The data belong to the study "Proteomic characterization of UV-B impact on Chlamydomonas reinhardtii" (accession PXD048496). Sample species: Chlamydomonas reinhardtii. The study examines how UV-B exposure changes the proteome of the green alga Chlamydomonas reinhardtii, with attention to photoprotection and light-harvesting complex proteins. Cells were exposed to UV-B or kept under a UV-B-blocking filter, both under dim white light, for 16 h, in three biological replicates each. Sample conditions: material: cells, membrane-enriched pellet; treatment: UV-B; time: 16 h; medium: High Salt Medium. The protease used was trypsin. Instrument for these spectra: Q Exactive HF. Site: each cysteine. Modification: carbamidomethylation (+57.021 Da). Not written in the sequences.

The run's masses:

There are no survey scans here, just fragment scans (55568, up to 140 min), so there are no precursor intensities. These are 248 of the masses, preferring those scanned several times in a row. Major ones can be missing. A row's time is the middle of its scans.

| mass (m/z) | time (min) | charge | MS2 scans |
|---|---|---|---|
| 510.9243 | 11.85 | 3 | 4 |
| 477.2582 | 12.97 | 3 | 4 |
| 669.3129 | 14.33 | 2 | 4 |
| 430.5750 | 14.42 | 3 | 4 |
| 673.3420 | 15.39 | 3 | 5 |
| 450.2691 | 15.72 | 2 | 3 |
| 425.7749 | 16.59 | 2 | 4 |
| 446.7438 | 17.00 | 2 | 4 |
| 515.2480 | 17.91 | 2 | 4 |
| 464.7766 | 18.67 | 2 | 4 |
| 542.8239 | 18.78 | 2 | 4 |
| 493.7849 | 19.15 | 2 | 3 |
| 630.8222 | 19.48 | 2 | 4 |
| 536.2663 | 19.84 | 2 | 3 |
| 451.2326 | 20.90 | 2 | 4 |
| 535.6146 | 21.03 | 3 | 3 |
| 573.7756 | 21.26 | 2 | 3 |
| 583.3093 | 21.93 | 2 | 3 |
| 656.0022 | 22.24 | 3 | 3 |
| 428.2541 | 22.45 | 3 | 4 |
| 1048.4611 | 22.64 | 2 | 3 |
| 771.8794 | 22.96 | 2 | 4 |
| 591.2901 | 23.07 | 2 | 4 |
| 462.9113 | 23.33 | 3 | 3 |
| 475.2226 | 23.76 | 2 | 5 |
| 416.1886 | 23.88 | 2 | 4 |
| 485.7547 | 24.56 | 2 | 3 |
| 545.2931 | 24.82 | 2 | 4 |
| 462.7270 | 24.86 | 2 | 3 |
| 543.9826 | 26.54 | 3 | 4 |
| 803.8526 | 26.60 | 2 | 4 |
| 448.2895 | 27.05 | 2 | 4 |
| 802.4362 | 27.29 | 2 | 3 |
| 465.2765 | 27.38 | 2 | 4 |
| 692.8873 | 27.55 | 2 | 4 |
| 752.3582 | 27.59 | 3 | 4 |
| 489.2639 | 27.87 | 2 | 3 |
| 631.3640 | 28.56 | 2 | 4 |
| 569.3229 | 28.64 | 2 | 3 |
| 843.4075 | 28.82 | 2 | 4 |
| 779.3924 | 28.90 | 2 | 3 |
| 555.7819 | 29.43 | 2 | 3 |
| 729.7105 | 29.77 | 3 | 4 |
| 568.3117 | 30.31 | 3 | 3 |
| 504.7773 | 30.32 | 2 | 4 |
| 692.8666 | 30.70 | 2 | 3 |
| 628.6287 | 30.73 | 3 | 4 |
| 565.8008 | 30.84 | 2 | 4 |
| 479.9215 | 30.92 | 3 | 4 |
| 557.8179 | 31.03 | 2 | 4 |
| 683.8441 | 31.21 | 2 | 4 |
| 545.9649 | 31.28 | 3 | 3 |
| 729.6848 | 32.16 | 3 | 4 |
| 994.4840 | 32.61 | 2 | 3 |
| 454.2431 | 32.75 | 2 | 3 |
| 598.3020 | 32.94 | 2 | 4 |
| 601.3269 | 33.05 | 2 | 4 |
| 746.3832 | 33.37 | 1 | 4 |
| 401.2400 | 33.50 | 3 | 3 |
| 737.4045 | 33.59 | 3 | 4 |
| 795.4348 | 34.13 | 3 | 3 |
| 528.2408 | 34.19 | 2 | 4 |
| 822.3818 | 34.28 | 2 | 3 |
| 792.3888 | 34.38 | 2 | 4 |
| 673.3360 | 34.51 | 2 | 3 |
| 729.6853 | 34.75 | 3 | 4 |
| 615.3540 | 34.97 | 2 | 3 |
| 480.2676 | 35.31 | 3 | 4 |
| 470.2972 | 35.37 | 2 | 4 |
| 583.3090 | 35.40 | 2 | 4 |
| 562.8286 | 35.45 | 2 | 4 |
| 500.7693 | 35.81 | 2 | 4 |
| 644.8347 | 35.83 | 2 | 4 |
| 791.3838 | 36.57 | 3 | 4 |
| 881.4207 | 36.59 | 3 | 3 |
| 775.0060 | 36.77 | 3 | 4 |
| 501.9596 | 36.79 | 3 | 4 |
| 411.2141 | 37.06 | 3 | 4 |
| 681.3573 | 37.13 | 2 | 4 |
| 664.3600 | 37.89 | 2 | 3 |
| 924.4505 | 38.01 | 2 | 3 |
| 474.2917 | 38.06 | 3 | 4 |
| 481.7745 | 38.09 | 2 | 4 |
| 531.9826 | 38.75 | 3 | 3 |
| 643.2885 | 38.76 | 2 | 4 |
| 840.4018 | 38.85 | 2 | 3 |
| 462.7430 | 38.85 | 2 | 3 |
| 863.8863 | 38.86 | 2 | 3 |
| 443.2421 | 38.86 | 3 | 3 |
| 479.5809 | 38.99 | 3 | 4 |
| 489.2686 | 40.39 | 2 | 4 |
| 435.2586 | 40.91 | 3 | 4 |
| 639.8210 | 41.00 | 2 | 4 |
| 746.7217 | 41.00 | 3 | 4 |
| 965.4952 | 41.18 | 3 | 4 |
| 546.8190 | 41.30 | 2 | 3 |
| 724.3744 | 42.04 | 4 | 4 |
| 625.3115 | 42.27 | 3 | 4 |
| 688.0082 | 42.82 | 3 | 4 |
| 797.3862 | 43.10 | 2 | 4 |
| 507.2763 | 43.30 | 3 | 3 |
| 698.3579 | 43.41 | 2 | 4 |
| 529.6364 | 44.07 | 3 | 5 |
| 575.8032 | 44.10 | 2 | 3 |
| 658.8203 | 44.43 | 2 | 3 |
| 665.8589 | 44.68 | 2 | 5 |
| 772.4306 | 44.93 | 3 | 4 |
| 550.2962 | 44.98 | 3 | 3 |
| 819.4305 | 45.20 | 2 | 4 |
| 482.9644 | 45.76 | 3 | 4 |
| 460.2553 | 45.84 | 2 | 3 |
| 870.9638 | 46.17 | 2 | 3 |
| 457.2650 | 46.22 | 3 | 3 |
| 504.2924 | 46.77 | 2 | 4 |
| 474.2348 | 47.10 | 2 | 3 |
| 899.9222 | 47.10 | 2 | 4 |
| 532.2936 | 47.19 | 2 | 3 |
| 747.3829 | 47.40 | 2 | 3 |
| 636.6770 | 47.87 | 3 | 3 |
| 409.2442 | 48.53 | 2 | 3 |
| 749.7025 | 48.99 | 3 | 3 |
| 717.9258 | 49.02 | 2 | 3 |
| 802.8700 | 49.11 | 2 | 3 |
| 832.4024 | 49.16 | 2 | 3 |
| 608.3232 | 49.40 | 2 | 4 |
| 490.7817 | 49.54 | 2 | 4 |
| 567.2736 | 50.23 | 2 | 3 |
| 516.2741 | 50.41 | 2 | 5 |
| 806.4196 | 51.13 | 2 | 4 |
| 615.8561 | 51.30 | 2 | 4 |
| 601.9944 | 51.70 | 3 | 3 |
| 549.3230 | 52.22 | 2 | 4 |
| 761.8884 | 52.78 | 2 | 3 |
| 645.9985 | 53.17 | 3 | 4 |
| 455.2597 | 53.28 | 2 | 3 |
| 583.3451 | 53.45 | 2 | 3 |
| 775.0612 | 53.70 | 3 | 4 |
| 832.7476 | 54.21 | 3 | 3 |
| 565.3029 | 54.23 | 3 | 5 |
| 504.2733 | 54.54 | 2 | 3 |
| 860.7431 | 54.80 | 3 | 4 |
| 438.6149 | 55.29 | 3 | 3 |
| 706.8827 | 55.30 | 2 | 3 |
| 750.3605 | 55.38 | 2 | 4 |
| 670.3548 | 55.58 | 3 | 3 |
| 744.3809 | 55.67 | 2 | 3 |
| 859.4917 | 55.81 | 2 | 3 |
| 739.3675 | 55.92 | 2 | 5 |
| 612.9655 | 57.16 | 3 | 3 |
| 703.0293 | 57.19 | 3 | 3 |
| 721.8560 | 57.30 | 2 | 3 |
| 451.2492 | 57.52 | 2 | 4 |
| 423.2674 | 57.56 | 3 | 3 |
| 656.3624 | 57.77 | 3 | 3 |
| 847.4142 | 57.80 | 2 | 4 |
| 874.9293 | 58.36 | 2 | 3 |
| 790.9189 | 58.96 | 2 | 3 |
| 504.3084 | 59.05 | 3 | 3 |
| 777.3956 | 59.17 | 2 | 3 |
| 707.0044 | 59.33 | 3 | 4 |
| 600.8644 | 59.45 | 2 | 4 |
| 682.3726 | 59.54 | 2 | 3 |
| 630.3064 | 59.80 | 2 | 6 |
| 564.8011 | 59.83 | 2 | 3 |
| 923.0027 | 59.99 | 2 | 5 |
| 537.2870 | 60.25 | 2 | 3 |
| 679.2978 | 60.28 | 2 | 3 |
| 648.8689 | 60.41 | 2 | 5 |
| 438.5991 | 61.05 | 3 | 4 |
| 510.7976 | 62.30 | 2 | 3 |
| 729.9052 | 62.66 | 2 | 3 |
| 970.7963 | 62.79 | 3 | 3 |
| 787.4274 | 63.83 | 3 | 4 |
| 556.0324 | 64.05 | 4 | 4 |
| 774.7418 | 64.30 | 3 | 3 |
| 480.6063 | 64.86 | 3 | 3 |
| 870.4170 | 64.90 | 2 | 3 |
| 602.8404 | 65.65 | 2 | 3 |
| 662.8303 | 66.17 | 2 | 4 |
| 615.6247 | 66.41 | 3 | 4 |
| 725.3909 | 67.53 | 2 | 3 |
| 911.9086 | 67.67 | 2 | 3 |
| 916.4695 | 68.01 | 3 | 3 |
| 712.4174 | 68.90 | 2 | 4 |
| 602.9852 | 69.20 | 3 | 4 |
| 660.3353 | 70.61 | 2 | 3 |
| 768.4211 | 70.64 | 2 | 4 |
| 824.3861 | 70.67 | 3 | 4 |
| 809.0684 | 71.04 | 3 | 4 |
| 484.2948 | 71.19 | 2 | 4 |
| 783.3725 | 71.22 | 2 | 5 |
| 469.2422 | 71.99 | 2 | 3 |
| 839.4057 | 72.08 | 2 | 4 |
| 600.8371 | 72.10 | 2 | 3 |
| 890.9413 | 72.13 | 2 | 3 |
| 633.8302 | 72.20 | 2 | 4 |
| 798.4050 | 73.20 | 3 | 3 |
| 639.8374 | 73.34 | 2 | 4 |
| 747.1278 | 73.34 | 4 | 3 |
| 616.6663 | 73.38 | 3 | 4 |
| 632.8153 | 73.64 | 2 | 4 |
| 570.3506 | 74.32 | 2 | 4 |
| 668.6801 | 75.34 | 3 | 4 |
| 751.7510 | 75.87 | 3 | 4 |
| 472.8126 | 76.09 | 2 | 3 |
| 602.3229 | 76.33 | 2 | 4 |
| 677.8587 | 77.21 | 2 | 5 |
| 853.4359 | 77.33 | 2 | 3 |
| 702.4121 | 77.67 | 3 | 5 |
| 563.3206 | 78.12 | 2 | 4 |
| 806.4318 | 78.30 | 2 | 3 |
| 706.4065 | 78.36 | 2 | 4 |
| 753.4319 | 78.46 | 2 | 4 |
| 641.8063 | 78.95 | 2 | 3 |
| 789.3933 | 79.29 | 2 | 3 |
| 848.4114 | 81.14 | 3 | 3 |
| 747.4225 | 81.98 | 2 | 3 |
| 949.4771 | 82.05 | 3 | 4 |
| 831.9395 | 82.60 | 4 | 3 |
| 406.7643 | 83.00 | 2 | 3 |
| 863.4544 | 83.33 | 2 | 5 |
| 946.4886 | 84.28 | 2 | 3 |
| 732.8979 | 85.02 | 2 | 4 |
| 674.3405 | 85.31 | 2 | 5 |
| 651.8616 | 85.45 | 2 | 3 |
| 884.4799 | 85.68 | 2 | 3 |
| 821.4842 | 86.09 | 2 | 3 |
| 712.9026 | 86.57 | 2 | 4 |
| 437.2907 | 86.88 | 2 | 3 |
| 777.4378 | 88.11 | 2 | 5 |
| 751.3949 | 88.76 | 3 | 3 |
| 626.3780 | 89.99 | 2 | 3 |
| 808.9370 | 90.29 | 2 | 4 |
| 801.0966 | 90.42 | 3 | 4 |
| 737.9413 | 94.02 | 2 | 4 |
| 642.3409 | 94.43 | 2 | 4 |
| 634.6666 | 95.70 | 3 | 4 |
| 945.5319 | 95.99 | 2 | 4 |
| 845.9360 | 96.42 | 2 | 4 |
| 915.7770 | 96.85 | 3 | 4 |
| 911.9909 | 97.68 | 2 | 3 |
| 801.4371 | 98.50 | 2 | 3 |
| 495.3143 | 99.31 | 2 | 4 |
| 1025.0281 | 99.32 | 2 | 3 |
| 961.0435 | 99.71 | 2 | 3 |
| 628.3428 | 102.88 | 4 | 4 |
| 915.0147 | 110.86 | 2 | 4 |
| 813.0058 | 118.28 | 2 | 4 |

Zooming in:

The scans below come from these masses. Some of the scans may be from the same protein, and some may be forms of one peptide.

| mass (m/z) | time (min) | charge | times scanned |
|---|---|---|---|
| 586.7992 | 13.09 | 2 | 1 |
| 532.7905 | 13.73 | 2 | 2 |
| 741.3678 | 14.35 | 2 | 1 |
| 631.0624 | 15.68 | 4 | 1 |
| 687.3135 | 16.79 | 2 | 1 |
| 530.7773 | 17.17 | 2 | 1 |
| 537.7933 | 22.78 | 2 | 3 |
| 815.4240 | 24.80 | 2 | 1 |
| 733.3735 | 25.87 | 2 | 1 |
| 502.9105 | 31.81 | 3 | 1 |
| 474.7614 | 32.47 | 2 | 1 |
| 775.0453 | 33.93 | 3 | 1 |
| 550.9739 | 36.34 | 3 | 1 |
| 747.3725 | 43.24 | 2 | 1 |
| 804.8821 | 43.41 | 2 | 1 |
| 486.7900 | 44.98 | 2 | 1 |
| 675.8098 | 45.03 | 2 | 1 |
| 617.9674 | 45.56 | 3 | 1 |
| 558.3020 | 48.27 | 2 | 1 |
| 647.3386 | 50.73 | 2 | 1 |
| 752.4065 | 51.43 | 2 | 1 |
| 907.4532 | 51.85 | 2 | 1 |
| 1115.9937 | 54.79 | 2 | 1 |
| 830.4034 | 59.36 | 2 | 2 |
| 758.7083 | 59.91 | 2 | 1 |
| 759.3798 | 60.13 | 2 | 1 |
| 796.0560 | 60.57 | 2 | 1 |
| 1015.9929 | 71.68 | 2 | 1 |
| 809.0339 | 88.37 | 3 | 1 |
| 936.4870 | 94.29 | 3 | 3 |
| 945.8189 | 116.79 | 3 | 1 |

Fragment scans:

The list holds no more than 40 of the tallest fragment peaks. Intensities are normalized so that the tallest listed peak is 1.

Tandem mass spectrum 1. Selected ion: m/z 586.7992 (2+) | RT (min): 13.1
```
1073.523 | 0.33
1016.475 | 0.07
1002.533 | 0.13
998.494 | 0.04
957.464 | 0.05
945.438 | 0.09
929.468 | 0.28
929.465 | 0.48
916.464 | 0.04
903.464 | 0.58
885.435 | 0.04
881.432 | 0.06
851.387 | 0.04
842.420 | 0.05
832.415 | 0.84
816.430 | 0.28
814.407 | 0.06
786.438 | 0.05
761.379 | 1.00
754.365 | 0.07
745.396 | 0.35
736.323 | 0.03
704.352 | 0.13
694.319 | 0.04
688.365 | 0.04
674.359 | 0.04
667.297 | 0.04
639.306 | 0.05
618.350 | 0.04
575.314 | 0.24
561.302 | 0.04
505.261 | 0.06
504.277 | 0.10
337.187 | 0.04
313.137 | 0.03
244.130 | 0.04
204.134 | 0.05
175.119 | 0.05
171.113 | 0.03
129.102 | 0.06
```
Assignments: y1+ (175.119); y4+ (504.277); y5+ (575.314); y6+ (704.352); y7+ (761.379); y8+ (832.415); y9+ (929.468); y11+ (1073.523); b3+ (244.130); y8-H2O+ (814.407); a2+ (129.102)
Peptide: VGSPAGEASLER 0.99
Protein: Quinolinate synthase, chloroplastic (CHLRE_06g251450v5, A0A2K3DLZ0)

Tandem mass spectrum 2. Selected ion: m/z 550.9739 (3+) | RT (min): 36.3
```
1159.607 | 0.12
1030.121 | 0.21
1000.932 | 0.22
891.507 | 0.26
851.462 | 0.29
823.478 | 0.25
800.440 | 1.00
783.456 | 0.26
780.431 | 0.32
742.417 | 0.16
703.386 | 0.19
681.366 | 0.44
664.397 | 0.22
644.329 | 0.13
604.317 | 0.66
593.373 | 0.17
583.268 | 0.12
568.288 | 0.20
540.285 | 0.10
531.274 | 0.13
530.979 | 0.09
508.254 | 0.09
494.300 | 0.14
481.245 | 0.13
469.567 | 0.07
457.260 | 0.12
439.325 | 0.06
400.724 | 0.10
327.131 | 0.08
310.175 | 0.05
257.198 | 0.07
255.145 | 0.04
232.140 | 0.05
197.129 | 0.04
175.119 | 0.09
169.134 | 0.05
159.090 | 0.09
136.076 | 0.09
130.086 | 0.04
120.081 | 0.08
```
Assignments: y1+ (175.119); y4+ (457.260); y5+ (604.317); y6+ (703.386); y7+ (800.440); y7++ (400.724); b5+ (568.288); b6+ (681.366); b7+ (780.431); b8+ (851.462); y2-NH3+ (255.145); a5+ (540.285); a8+ (823.478); internal-PV-CO (169.134); internal-PV (197.129); imm. F (120.081)
Peptide: ANRPELVAPVFNAPR 0.99
Protein: Polycystin cation channel PKD1/PKD2 domain-containing protein (CHLRE_17g715300v5, A0A2K3CPX6)

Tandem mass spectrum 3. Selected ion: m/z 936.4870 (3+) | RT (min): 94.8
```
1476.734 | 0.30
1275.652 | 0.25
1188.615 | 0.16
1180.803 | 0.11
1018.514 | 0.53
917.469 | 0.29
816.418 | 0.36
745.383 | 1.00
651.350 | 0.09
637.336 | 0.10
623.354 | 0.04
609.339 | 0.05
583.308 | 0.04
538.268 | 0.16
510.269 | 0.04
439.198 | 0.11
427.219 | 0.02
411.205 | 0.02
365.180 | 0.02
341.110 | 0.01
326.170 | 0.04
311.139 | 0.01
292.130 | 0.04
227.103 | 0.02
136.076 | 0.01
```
Assignments: y7+ (745.383); y8+ (816.418); y9+ (917.469); y10+ (1018.514); y12+ (1188.615); y13+ (1275.652); b3+ (292.130); b4+ (439.198); b5+ (538.268); b6+ (637.336); a4+ (411.205); a5+ (510.269); a6+ (609.339); internal-PE (227.103); internal-YF (311.139); internal-PEV (326.170); internal-PEVT (427.219); internal-PEVTGV (583.308); imm. Y (136.076)
Peptide: GAYFVVLPEVTGVAESGLTTAPGSSIER 0.90
Protein: Pherophorin domain-containing protein (CHLRE_14g612633v5, A0A2K3CXE4)

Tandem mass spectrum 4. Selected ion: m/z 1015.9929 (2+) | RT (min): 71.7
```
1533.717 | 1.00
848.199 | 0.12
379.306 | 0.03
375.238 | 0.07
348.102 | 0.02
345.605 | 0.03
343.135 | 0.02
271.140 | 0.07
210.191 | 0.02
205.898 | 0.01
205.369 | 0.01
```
Assignments: y3+ (375.238); y14+ (1533.717); b3+ (271.140)
Peptide: GNVINPDDVVDQFGADSLR 0.60; or anything else 0.40
Protein: leucine--tRNA ligase (CHLRE_13g578451v5, A0A2K3D070), if the peptide is right

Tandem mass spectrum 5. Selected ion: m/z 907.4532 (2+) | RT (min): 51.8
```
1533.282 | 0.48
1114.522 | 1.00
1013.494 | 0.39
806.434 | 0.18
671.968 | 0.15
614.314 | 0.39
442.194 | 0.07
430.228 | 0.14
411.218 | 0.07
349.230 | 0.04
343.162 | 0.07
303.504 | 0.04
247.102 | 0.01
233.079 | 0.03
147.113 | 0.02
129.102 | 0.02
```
Assignments: y1+ (147.113); y4+ (430.228); y6+ (614.314); y10+ (1013.494); y11+ (1114.522); b4+ (343.162); a2+ (129.102)
Peptide: VGADLMLTGLNDPSPDAK 0.90
Protein: Eukaryotic translation initiation factor 3 subunit F (CHLRE_16g654500v5, A0A2K3CT30)

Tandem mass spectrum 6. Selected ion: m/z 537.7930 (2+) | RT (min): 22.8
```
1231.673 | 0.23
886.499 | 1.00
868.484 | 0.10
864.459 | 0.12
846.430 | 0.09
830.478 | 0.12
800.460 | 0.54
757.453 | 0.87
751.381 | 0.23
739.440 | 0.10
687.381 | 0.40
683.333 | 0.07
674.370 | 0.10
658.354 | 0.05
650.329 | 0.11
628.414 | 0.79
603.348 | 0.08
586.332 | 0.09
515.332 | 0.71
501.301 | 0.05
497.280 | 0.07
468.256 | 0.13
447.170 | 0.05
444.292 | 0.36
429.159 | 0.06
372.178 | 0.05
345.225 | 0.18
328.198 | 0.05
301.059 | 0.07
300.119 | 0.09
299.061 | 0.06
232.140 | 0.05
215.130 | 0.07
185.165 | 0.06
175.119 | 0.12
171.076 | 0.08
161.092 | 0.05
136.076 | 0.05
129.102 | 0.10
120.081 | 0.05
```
Assignments: y1+ (175.119); y2+ (232.140); y3+ (345.225); y4+ (444.292); y5+ (515.332); y6+ (628.414); y7+ (757.453); y8+ (886.499); b4+ (447.170); y3-NH3+ (328.198); y7-H2O+ (739.440); y8-H2O+ (868.484); b2-H2O+ (171.076); b3-H2O+ (300.119); b4-H2O+ (429.159); a2+ (161.092); internal-EEL (372.178)
Peptide: STEELAVIGR 0.99
Protein: Uncharacterized protein (CHLRE_03g200250v5, A8IXQ5)

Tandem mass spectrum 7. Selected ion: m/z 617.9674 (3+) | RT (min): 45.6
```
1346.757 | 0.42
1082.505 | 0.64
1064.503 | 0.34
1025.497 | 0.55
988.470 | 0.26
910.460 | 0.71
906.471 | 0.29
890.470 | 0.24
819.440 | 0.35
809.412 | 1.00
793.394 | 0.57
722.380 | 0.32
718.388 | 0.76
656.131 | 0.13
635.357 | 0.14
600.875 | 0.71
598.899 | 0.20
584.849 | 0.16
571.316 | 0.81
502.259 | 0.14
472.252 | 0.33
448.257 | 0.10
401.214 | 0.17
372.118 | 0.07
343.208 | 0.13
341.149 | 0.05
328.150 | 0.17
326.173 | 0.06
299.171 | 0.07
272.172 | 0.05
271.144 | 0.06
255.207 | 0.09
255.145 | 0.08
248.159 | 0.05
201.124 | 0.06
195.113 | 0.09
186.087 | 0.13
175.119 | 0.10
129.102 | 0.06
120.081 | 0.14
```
Assignments: y1+ (175.119); y2+ (272.172); y3+ (343.208); y4+ (472.252); y5+ (571.316); y6+ (718.388); y7+ (819.440); y8+ (890.470); b2+ (186.087); b3+ (299.171); y2-NH3+ (255.145); y7-H2O++ (401.214); y9-NH3+ (988.470); imm. F (120.081)
Peptide: ANLYADAGADATFVEAPR 0.99
Protein: Uncharacterized protein (CHLRE_03g200250v5, A8IXQ5)

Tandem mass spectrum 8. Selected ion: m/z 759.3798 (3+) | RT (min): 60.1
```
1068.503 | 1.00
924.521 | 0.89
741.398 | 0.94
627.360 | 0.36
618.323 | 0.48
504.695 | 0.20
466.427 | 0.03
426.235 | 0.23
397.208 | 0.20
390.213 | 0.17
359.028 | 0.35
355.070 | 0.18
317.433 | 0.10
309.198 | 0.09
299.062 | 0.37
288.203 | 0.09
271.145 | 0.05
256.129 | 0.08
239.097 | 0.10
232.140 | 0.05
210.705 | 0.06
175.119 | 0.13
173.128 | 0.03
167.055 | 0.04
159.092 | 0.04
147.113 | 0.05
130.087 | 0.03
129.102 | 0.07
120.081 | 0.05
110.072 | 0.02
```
Assignments: y1+ (175.119); y2+ (288.203); y6+ (618.323); b6+ (627.360); b7+ (741.398); b10+ (1068.503); imm. F (120.081)
Peptide: SRGNVINPDDVVDQFGADSLR isolated at M+2 0.90
Protein: leucine--tRNA ligase (CHLRE_13g578451v5, A0A2K3D070)

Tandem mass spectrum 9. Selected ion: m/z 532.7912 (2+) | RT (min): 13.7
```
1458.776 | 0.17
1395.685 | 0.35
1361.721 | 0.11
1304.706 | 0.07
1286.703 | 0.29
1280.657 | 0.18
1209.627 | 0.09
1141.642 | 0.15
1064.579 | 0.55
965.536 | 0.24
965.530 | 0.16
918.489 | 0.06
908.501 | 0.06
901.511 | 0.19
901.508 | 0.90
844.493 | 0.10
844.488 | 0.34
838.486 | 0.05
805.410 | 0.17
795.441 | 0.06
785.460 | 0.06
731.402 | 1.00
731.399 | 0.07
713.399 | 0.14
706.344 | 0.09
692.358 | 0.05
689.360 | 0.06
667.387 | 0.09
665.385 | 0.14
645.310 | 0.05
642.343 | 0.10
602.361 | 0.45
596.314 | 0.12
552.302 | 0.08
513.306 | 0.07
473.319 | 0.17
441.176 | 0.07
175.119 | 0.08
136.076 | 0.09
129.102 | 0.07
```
Assignments: y1+ (175.119); y4+ (473.319); y5+ (602.361); y6+ (731.402); y7+ (844.488); y8+ (901.511); y6-H2O+ (713.399); prec+ (1064.579); imm. Y (136.076)
Peptide: YGLEEAVKR 0.99
Protein: Uncharacterized protein (CHLRE_03g200250v5, A8IXQ5)

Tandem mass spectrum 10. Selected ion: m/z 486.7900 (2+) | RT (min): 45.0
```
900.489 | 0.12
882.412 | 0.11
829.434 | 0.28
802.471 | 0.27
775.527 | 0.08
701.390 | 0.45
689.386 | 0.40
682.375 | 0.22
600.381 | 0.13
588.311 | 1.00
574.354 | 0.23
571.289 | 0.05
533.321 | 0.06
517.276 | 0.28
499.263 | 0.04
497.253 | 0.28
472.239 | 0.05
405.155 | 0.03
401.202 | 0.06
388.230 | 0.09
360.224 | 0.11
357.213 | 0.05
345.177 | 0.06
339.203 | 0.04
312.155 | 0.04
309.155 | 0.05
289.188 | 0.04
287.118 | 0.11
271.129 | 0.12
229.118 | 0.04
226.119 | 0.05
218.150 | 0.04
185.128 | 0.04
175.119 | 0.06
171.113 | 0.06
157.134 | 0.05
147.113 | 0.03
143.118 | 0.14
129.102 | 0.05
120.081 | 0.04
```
Assignments: y1+ (147.113); y2+ (218.150); y3+ (289.188); y4+ (360.224); y6+ (574.354); y7+ (689.386); y8+ (802.471); b2+ (171.113); y1-H2O+ (129.102); a2+ (143.118); internal-TIAA (357.213); internal-DTIA (401.202)
Peptide: GLLDTIAAAK 0.99
Protein: GHMP kinase N-terminal domain-containing protein (CHLRE_02g145050v5, A8J0V1)

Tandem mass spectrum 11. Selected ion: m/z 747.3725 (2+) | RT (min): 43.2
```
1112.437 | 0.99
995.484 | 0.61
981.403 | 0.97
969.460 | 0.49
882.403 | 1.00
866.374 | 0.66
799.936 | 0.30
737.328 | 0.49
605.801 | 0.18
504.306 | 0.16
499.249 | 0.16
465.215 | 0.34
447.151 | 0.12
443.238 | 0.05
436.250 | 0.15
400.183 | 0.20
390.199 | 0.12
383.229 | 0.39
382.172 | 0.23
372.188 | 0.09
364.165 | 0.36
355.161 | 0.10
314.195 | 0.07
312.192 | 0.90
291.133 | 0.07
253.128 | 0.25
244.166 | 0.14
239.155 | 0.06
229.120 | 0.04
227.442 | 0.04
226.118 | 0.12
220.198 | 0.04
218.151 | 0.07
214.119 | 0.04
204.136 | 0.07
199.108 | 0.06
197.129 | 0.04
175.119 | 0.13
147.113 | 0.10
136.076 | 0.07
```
Assignments: y1+ (147.113); y2+ (218.151); y4+ (436.250); y8+ (882.403); y9+ (995.484); b3+ (400.183); b4+ (499.249); b8++ (465.215); b2-H2O+ (253.128); b3-H2O+ (382.172); a3+ (372.188); internal-GMEE (447.151)
Peptide: [+27.9949]-NKEVIGMEEFAAK 0.60; or NK[+27.9949]EVIGMEEFAAK 0.05; or anything else 0.35
Protein: Uncharacterized protein (CHLRE_03g200250v5, A8IXQ5), if the peptide is right

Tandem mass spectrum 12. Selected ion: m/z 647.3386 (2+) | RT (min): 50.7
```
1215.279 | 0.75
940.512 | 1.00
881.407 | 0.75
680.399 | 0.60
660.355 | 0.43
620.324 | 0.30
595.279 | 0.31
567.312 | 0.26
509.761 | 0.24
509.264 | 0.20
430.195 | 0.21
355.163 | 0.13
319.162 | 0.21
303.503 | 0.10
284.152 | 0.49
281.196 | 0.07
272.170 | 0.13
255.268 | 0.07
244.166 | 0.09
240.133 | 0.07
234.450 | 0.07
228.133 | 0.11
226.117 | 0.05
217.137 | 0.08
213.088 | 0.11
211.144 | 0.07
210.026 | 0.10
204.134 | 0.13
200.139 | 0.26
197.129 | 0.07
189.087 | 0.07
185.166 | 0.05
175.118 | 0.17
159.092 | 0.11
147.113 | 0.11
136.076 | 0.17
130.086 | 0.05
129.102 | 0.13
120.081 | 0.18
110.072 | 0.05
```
Assignments: nothing assigned
Peptide: no reliable match

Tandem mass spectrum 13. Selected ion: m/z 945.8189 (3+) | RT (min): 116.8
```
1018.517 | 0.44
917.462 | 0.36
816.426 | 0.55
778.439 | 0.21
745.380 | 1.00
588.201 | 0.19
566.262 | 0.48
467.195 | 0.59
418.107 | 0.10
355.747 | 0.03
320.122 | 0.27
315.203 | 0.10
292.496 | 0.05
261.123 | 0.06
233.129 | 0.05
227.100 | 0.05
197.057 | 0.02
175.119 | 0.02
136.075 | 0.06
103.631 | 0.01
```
Assignments: y1+ (175.119); y7+ (745.380); y8+ (816.426); y9+ (917.462); y10+ (1018.517); b3+ (320.122); b4+ (467.195); b5+ (566.262); imm. Y (136.075)
Peptide: [+27.9949]-GAYFVVLPEVTGVAESGLTTAPGSSIER 0.35; or anything else 0.65
Protein: Pherophorin domain-containing protein (CHLRE_14g612633v5, A0A2K3CXE4), if the peptide is right

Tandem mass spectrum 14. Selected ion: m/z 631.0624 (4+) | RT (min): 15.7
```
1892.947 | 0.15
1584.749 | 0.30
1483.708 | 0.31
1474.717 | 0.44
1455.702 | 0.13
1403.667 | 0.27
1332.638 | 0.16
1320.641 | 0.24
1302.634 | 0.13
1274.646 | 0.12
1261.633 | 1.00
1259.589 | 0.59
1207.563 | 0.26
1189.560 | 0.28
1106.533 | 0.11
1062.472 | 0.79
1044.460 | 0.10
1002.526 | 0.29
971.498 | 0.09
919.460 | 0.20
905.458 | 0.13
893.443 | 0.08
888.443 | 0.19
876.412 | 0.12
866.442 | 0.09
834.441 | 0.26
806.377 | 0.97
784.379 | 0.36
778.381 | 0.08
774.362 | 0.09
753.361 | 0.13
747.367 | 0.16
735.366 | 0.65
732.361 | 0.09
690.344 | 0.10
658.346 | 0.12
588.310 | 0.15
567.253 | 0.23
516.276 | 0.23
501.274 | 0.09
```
Assignments: y5+ (516.276); y7+ (690.344); y8+ (747.367); y9+ (876.412); y11+ (1062.472); y14+ (1332.638); y15+ (1403.667); y16+ (1474.717); b5+ (567.253); b8+ (806.377); b9+ (919.460); y11-H2O+ (1044.460); y17-H2O+ (1584.749); a8+ (778.381)
Peptide: DLSHNPAALQAAAAKGEEGSSPQSGK 0.90
Protein: HTH La-type RNA-binding domain-containing protein (CHLRE_10g441200v5, A0A2K3DAI3)

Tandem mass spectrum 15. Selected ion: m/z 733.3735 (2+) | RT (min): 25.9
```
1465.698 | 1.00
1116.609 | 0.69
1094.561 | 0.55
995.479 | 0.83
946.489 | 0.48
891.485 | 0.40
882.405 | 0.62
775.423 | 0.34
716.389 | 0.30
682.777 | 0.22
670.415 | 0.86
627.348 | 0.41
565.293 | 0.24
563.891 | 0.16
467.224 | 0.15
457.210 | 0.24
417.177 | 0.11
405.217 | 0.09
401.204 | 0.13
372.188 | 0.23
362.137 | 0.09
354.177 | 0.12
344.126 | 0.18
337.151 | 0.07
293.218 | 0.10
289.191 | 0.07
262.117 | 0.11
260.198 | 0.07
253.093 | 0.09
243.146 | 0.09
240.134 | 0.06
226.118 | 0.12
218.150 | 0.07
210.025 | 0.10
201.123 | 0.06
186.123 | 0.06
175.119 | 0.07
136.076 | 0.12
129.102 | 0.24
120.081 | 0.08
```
Assignments: y2+ (218.150); y3+ (289.191); y5+ (565.293); y8+ (882.405); y9+ (995.479); y10+ (1094.561); b2+ (243.146); b3+ (372.188); y1-H2O+ (129.102); y2-NH3+ (201.123); b2-NH3+ (226.118); b3-H2O+ (354.177); imm. F (120.081)
Peptide: NKEVIGMEEFAAK 0.99
Protein: Uncharacterized protein (CHLRE_03g200250v5, A8IXQ5)

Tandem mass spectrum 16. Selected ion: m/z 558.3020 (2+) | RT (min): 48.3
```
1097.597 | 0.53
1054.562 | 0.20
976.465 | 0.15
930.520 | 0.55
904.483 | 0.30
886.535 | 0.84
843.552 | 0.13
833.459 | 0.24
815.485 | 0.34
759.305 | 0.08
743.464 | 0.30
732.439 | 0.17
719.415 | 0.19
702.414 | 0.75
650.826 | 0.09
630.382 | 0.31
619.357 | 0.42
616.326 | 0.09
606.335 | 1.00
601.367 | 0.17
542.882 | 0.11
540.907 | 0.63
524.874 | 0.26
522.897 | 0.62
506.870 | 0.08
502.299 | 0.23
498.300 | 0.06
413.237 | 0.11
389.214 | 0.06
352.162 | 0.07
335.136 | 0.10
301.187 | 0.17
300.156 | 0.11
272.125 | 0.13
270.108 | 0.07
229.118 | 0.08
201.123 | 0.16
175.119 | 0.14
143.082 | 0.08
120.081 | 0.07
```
Assignments: y1+ (175.119); y6+ (606.335); y7+ (719.415); y8+ (833.459); y9+ (930.520); imm. F (120.081)
Peptide: QGPNLGGLFGR 0.99
Protein: Cytochrome c (CYC1, P15451)

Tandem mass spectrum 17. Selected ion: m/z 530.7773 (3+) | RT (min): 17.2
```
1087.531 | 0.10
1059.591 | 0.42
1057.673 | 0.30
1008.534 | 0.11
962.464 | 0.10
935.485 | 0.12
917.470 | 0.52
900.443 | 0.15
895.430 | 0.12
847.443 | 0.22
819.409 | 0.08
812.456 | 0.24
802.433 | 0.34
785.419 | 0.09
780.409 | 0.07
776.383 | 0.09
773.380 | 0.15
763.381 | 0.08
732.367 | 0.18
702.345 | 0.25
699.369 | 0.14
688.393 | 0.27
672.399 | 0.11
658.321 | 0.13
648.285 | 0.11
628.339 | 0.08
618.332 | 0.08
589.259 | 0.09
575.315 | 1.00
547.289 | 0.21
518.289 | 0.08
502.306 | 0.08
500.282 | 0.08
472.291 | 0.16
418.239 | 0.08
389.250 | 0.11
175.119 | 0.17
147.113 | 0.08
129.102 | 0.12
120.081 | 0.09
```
Assignments: nothing assigned
Peptide: not identified

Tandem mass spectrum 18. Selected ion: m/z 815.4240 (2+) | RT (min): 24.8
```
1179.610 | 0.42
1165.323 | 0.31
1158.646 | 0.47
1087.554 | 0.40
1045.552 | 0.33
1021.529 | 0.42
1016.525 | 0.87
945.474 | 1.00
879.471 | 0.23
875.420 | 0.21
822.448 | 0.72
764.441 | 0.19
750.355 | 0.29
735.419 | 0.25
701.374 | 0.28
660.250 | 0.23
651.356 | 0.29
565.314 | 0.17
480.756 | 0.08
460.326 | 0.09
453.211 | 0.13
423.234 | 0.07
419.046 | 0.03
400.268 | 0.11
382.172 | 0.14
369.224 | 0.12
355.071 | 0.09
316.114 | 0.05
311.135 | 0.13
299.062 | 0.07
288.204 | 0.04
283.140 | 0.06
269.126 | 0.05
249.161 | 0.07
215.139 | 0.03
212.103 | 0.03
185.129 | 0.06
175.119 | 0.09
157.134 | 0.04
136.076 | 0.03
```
Assignments: y1+ (175.119); y4+ (565.314); y6+ (735.419); y7+ (822.448); y9+ (1016.525); y10+ (1087.554); b2+ (185.129); a2+ (157.134); internal-DEA (316.114); imm. Y (136.076)
Peptide: AILDEAGHSAVQVYR isolated at M+1 0.99
Protein: Quinolinate synthase, chloroplastic (CHLRE_06g251450v5, A0A2K3DLZ0)

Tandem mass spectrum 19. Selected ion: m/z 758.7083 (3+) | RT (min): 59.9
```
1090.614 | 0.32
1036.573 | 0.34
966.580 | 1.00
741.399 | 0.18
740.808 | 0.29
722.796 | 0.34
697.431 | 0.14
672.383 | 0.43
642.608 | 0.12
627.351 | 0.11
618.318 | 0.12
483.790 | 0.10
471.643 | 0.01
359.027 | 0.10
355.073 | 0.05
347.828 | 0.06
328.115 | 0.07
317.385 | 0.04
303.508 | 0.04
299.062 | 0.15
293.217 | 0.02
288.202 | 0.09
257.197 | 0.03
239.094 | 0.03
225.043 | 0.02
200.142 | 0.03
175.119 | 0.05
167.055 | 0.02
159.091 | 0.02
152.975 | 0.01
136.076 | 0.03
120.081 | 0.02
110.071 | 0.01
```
Assignments: y1+ (175.119); y2+ (288.202); y6+ (618.318); b6+ (627.351); b7+ (741.399); imm. F (120.081)
Peptide: SRGNVINPDDVVDQFGADSLR 0.90
Protein: leucine--tRNA ligase (CHLRE_13g578451v5, A0A2K3D070)

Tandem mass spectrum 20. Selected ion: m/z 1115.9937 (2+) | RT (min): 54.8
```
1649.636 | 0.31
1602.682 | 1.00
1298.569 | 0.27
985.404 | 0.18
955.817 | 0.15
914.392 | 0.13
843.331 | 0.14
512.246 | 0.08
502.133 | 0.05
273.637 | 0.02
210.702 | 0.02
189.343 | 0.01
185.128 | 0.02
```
Assignments: y4+ (512.246); y7+ (843.331); y8+ (914.392); y9+ (985.404); y12+ (1298.569); y15+ (1602.682); b2+ (185.128)
Peptide: LAESDIGCSLAEAAESDSYSR 0.90
Protein: Quinolinate synthase, chloroplastic (CHLRE_06g251450v5, A0A2K3DLZ0)

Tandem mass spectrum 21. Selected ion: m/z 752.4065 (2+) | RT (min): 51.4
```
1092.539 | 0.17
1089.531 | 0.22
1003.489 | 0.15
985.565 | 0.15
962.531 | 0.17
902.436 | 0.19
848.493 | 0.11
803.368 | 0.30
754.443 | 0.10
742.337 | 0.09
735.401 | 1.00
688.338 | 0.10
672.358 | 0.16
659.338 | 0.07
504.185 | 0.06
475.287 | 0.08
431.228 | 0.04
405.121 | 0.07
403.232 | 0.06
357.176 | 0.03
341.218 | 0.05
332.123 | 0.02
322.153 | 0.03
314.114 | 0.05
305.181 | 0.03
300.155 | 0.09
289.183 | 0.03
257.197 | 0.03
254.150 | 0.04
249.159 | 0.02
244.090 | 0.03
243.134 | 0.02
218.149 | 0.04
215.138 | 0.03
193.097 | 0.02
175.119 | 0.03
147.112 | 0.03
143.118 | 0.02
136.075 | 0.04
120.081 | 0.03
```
Assignments: y1+ (147.112); y2+ (218.149); y3+ (305.181); y5+ (475.287); y7+ (735.401); y8+ (848.493); y9+ (962.531); b3+ (300.155); a2+ (143.118); internal-EL-CO (215.138); internal-EL (243.134); internal-EN (244.090); internal-LEN (357.176); internal-LPYG (431.228); imm. Y (136.075)
Peptide: VAELENLPYGLSAK 0.99
Protein: Protein-serine/threonine kinase (CHLRE_05g241750v5, A8I520)

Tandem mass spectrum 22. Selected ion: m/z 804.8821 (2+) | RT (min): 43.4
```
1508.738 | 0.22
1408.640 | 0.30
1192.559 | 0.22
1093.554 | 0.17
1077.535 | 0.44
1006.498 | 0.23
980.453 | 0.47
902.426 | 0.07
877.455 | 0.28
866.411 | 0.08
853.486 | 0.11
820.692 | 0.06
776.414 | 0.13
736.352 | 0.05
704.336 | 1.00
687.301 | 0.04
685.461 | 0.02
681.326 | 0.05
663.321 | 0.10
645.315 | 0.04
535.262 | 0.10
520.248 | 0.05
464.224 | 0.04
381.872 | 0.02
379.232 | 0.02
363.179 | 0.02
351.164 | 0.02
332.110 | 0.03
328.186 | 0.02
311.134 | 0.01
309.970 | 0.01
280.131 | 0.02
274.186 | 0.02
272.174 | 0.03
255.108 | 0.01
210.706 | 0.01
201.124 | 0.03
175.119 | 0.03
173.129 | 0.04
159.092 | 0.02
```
Assignments: y1+ (175.119); y4+ (464.224); y5+ (535.262); y6+ (663.321); y7+ (776.414); y8+ (877.455); y9+ (1006.498); y10+ (1077.535); y11+ (1192.559); y13+ (1408.640); b2+ (201.124); y6-H2O+ (645.315); a2+ (173.129); internal-TDD (332.110)
Peptide: SLTDDAETLQASMAR 0.99
Protein: Eukaryotic translation initiation factor 3 subunit F (CHLRE_16g654500v5, A0A2K3CT30)

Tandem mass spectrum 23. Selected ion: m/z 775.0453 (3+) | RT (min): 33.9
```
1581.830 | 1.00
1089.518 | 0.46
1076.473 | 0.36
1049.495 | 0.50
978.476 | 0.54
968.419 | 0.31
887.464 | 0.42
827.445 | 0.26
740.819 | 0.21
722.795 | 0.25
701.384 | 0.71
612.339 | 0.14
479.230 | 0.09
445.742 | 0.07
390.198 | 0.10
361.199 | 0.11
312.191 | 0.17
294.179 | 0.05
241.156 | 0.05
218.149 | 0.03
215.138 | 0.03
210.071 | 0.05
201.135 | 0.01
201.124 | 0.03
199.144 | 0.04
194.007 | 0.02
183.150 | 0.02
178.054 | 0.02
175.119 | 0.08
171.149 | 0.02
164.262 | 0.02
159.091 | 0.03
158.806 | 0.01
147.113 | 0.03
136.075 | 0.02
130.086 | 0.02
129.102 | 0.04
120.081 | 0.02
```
Assignments: y1+ (147.113); y2+ (218.149); y4+ (390.198); y7+ (701.384); y8+ (887.464); y10+ (1089.518); y20++ (1049.495); b9+ (978.476); y1-H2O+ (129.102); y1-NH3+ (130.086); y2-NH3+ (201.124); internal-TL (215.138); internal-PPV (294.179); internal-PTL (312.191); imm. W (159.091)
Peptide: KPDQPPVTDAGQSDWPTLGDAK 0.90
Protein: HTH La-type RNA-binding domain-containing protein (CHLRE_10g441200v5, A0A2K3DAI3)

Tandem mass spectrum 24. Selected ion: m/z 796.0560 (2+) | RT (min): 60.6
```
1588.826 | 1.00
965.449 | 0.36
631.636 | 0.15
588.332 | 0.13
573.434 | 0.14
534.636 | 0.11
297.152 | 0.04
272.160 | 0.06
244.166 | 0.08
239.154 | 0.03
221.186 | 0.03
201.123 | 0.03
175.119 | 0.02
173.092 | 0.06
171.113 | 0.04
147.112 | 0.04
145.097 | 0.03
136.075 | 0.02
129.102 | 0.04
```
Assignments: nothing assigned
Peptide: unknown

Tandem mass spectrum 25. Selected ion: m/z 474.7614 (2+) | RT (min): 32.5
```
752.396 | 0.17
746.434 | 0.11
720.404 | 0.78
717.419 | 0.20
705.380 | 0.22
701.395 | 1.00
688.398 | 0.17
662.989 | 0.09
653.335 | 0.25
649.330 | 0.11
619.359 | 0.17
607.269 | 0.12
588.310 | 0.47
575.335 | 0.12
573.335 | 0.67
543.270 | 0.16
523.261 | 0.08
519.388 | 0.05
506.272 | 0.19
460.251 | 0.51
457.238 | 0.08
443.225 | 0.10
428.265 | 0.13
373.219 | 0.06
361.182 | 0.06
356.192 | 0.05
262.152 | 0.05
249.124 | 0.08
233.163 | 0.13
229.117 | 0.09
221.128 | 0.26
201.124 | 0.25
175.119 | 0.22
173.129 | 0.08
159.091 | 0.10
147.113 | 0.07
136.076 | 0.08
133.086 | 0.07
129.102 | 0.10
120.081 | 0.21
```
Assignments: y1+ (175.119); y3+ (373.219); y4+ (460.251); y5+ (573.335); y6+ (720.404); b2+ (229.117); y3-NH3+ (356.192); y4-NH3+ (443.225); a2+ (201.124); imm. F (120.081)
Peptide: DLFISPTR 0.98
Protein: GHMP kinase N-terminal domain-containing protein (CHLRE_02g145050v5, A8J0V1)

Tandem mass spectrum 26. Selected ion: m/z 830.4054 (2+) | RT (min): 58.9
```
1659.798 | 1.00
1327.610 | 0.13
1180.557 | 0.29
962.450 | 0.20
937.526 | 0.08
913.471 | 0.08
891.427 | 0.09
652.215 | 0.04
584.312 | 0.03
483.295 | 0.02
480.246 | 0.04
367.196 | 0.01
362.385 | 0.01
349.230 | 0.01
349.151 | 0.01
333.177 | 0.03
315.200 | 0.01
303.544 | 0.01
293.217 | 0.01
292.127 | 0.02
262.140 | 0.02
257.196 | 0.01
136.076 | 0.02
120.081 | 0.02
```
Assignments: y2+ (262.140); y3+ (333.177); y4+ (480.246); b7+ (891.427); b8+ (962.450); b10+ (1180.557); b11+ (1327.610); prec+ (1659.798); imm. F (120.081)
Peptide: RLEFETDAFAFADK 0.90
Protein: TPM domain-containing protein (CHLRE_03g182150v5, A8JH60)

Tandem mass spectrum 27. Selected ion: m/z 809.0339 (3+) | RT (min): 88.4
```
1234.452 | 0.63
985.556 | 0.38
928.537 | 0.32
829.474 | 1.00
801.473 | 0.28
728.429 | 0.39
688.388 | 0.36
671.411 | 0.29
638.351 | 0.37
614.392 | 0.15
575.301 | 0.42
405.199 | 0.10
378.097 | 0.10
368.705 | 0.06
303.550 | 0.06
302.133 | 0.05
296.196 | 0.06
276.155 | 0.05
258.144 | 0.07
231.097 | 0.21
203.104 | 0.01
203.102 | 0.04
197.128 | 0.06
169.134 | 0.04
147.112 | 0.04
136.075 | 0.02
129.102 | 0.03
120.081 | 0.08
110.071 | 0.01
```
Assignments: y1+ (147.112); y2+ (276.155); y3+ (405.199); y3++ (203.102); y5+ (575.301); y6+ (688.388); y7+ (801.473); b3+ (378.097); b11+ (1234.452); y1-H2O+ (129.102); y2-H2O+ (258.144); imm. H (110.071); imm. F (120.081)
Peptide: DDM[+15.9949]SGLAHFDEFNELIGLEEK 0.90
Protein: Uncharacterized protein (CHLRE_03g200250v5, A8IXQ5)

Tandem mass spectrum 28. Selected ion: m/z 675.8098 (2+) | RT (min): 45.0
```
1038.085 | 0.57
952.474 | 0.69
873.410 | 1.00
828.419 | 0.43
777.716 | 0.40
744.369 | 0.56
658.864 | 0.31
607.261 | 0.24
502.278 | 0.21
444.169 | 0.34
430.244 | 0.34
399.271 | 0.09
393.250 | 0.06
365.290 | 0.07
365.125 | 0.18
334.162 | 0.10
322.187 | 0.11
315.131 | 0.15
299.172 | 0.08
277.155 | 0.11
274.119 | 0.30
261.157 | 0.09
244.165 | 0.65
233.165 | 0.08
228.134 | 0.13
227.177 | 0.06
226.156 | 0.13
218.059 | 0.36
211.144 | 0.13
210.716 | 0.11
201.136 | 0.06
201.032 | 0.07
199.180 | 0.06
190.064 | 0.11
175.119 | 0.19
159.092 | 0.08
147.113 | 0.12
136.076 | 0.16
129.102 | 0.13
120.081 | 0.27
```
Assignments: y1+ (147.113); y2+ (244.165); y3+ (430.244); y6+ (744.369); y7+ (873.410); b2+ (218.059); b3+ (365.125); y1-H2O+ (129.102); y2-H2O+ (226.156); a2+ (190.064); internal-DQA (315.131); internal-EDQA (444.169); imm. F (120.081); imm. W (159.092)
Peptide: GCFLEDQAWPK 0.99
Protein: Uncharacterized protein (CHLRE_03g200250v5, A8IXQ5)

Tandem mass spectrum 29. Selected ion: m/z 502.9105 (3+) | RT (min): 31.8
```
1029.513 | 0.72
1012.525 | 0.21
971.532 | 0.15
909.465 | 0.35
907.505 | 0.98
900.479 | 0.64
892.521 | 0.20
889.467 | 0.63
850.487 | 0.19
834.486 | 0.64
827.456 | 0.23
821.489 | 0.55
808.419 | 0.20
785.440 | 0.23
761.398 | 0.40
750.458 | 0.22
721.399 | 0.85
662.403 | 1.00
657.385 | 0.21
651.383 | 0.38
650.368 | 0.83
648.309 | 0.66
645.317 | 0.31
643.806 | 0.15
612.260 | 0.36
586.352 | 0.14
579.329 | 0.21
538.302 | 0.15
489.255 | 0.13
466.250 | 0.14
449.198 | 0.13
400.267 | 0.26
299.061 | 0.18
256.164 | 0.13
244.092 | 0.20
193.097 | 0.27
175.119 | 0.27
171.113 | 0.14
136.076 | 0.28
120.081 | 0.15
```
Relative to scan 28, the neutral mass is about 156.10 Da heavier. Shifted by that mass: that scan's y2+ to 400.267 (y3+ here), y3+ to 586.352 (y4+ here), y7+ to 1029.513 (y8+ here).
Assignments: y1+ (175.119); y3+ (400.267); y4+ (586.352); y5+ (657.385); y6+ (785.440); y8+ (1029.513); imm. F (120.081)
Peptide: GCFLEDQAWPKR 0.99
Protein: Uncharacterized protein (CHLRE_03g200250v5, A8IXQ5)

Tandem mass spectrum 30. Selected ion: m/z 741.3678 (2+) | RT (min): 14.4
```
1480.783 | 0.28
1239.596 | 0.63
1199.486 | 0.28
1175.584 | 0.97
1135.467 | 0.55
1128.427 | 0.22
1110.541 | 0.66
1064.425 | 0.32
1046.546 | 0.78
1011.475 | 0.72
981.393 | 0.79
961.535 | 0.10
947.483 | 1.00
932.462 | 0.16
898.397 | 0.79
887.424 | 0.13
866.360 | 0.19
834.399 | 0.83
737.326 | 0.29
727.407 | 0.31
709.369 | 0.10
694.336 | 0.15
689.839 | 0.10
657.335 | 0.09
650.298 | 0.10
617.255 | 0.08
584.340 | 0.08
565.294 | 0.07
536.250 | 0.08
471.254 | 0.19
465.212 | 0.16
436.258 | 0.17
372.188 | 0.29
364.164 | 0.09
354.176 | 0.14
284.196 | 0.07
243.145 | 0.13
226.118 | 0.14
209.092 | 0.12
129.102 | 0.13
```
Relative to scan 15, this peptide measures about 15.99 Da heavier. The peaks in common include that scan's b2+, b3+ and y5+. Moved by the same mass: that scan's y8+ to 898.397, y9+ to 1011.475, y10+ to 1110.541.
Assignments: y4+ (436.258); y5+ (565.294); y6+ (694.336); y8+ (898.397); y9+ (1011.475); y10+ (1110.541); y11+ (1239.596); b2+ (243.145); b3+ (372.188); b4+ (471.254); b5+ (584.340); y1-H2O+ (129.102); y8-CH4SO+ (834.399); y9-CH4SO+ (947.483); y10-CH4SO+ (1046.546); b2-NH3+ (226.118); b3-H2O+ (354.176); prec-CH4SO++ (709.369)
Peptide: NKEVIGM[+15.9949]EEFAAK 0.99
Protein: Uncharacterized protein (CHLRE_03g200250v5, A8IXQ5)
Apparently also in the isolation window: GILAM[+15.9949]DESNATCGK, 2+, precursor 741.83. Ions: b3+ (284.196); y3+ (364.164); y4+ (465.212); y5+ (536.250); y7+ (737.326); y9+ (981.393); y10+ (1128.427)

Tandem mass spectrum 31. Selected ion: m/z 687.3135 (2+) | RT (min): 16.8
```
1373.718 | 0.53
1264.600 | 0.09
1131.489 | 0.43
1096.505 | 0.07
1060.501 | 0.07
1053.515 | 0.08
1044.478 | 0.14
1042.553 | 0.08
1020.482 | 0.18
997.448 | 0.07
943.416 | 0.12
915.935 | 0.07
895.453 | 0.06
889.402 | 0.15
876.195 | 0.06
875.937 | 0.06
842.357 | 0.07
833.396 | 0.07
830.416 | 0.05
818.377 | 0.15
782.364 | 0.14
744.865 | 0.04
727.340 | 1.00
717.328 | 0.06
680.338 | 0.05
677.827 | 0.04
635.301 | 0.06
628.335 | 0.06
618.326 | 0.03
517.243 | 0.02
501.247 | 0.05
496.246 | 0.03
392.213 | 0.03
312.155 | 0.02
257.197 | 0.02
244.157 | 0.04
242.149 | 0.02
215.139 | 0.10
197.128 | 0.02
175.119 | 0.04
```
Assignments: y1+ (175.119); y3+ (501.247); y5+ (727.340); y6+ (842.357); y7+ (943.416); y8+ (1044.478); y9+ (1131.489); b3-H2O+ (312.155); a2+ (215.139)
Peptide: EISTTDPEYYR 0.99
Protein: leucine--tRNA ligase (CHLRE_13g578451v5, A0A2K3D070)

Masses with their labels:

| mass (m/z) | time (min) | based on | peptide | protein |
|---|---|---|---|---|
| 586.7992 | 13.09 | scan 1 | VGSPAGEASLER | Quinolinate synthase, chloroplastic (A0A2K3DLZ0) |
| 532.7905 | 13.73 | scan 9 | YGLEEAVKR | Uncharacterized protein (A8IXQ5) |
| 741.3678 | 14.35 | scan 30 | NKEVIGM[+15.9949]EEFAAK | Uncharacterized protein (A8IXQ5) |
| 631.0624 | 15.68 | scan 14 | DLSHNPAALQAAAAKGEEGSSPQSGK | HTH La-type RNA-binding domain-containing protein (A0A2K3DAI3) |
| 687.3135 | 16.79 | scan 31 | EISTTDPEYYR | leucine--tRNA ligase (A0A2K3D070) |
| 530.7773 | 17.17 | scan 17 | unknown | - |
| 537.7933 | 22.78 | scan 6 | STEELAVIGR | Uncharacterized protein (A8IXQ5) |
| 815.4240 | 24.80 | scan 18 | AILDEAGHSAVQVYR isolated at M+1 | Quinolinate synthase, chloroplastic (A0A2K3DLZ0) |
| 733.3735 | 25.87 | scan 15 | NKEVIGMEEFAAK | Uncharacterized protein (A8IXQ5) |
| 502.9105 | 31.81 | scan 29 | GCFLEDQAWPKR | Uncharacterized protein (A8IXQ5) |
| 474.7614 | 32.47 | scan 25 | DLFISPTR | GHMP kinase N-terminal domain-containing protein (A8J0V1) |
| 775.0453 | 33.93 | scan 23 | KPDQPPVTDAGQSDWPTLGDAK | HTH La-type RNA-binding domain-containing protein (A0A2K3DAI3) |
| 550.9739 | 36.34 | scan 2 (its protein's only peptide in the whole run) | ANRPELVAPVFNAPR | Polycystin cation channel PKD1/PKD2 domain-containing protein (A0A2K3CPX6) (rests on one peptide) |
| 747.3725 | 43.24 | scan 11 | [+27.9949]-NKEVIGMEEFAAK (uncertain) | Uncharacterized protein (A8IXQ5), if the peptide is right |
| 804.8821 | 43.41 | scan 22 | SLTDDAETLQASMAR | Eukaryotic translation initiation factor 3 subunit F (A0A2K3CT30) |
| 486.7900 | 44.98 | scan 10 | GLLDTIAAAK | GHMP kinase N-terminal domain-containing protein (A8J0V1) |
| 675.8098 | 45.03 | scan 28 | GCFLEDQAWPK | Uncharacterized protein (A8IXQ5) |
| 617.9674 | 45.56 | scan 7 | ANLYADAGADATFVEAPR | Uncharacterized protein (A8IXQ5) |
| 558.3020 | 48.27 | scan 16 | QGPNLGGLFGR | CYC1 |
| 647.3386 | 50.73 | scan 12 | unknown | - |
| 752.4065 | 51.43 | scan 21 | VAELENLPYGLSAK | Protein-serine/threonine kinase (A8I520) |
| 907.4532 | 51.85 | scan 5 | VGADLMLTGLNDPSPDAK | Eukaryotic translation initiation factor 3 subunit F (A0A2K3CT30) |
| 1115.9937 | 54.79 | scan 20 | LAESDIGCSLAEAAESDSYSR | Quinolinate synthase, chloroplastic (A0A2K3DLZ0) |
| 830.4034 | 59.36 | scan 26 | RLEFETDAFAFADK | TPM domain-containing protein (A8JH60) |
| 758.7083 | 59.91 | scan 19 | SRGNVINPDDVVDQFGADSLR | leucine--tRNA ligase (A0A2K3D070) |
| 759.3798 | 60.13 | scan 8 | SRGNVINPDDVVDQFGADSLR isolated at M+2 | leucine--tRNA ligase (A0A2K3D070) |
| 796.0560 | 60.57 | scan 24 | unknown | - |
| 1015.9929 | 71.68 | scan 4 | GNVINPDDVVDQFGADSLR (uncertain) | leucine--tRNA ligase (A0A2K3D070), if the peptide is right |
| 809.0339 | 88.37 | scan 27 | DDM[+15.9949]SGLAHFDEFNELIGLEEK | Uncharacterized protein (A8IXQ5) |
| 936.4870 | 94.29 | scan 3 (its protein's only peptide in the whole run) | GAYFVVLPEVTGVAESGLTTAPGSSIER | Pherophorin domain-containing protein (A0A2K3CXE4) (rests on one peptide) |
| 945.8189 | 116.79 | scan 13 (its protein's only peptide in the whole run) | [+27.9949]-GAYFVVLPEVTGVAESGLTTAPGSSIER (only a guess) | Pherophorin domain-containing protein (A0A2K3CXE4), if the peptide is right (rests on one peptide) |

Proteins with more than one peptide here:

- Scans 1, 18 and 20: 3 peptides of Quinolinate synthase, chloroplastic (CHLRE_06g251450v5, A0A2K3DLZ0). These scans cover residues 342-377 and 667-678 of its 731 residues.
- Scans 5 and 22: 2 peptides of Eukaryotic translation initiation factor 3 subunit F (CHLRE_16g654500v5, A0A2K3CT30). These scans cover residues 169-186 and 193-207 of its 291 residues.
- Scans 6, 7, 9, 15, 27, 28, 29 and 30: 7 peptides of Uncharacterized protein (CHLRE_03g200250v5, A8IXQ5). These scans cover residues 144-155, 161-173, 201-237 and 298-318 of its 346 residues. Scan 11 may belong here too.
- Scans 8, 19 and 31: 2 peptides of leucine--tRNA ligase (CHLRE_13g578451v5, A0A2K3D070). These scans cover residues 209-219 and 739-759 of its 960 residues. Scan 4 may belong here too.
- Scans 10 and 25: 2 peptides of GHMP kinase N-terminal domain-containing protein (CHLRE_02g145050v5, A8J0V1). These scans cover residues 244-253 and 320-327 of its 347 residues.
- Scans 14 and 23: 2 peptides of HTH La-type RNA-binding domain-containing protein (CHLRE_10g441200v5, A0A2K3DAI3). These scans cover residues 151-172 and 509-534 of its 1018 residues.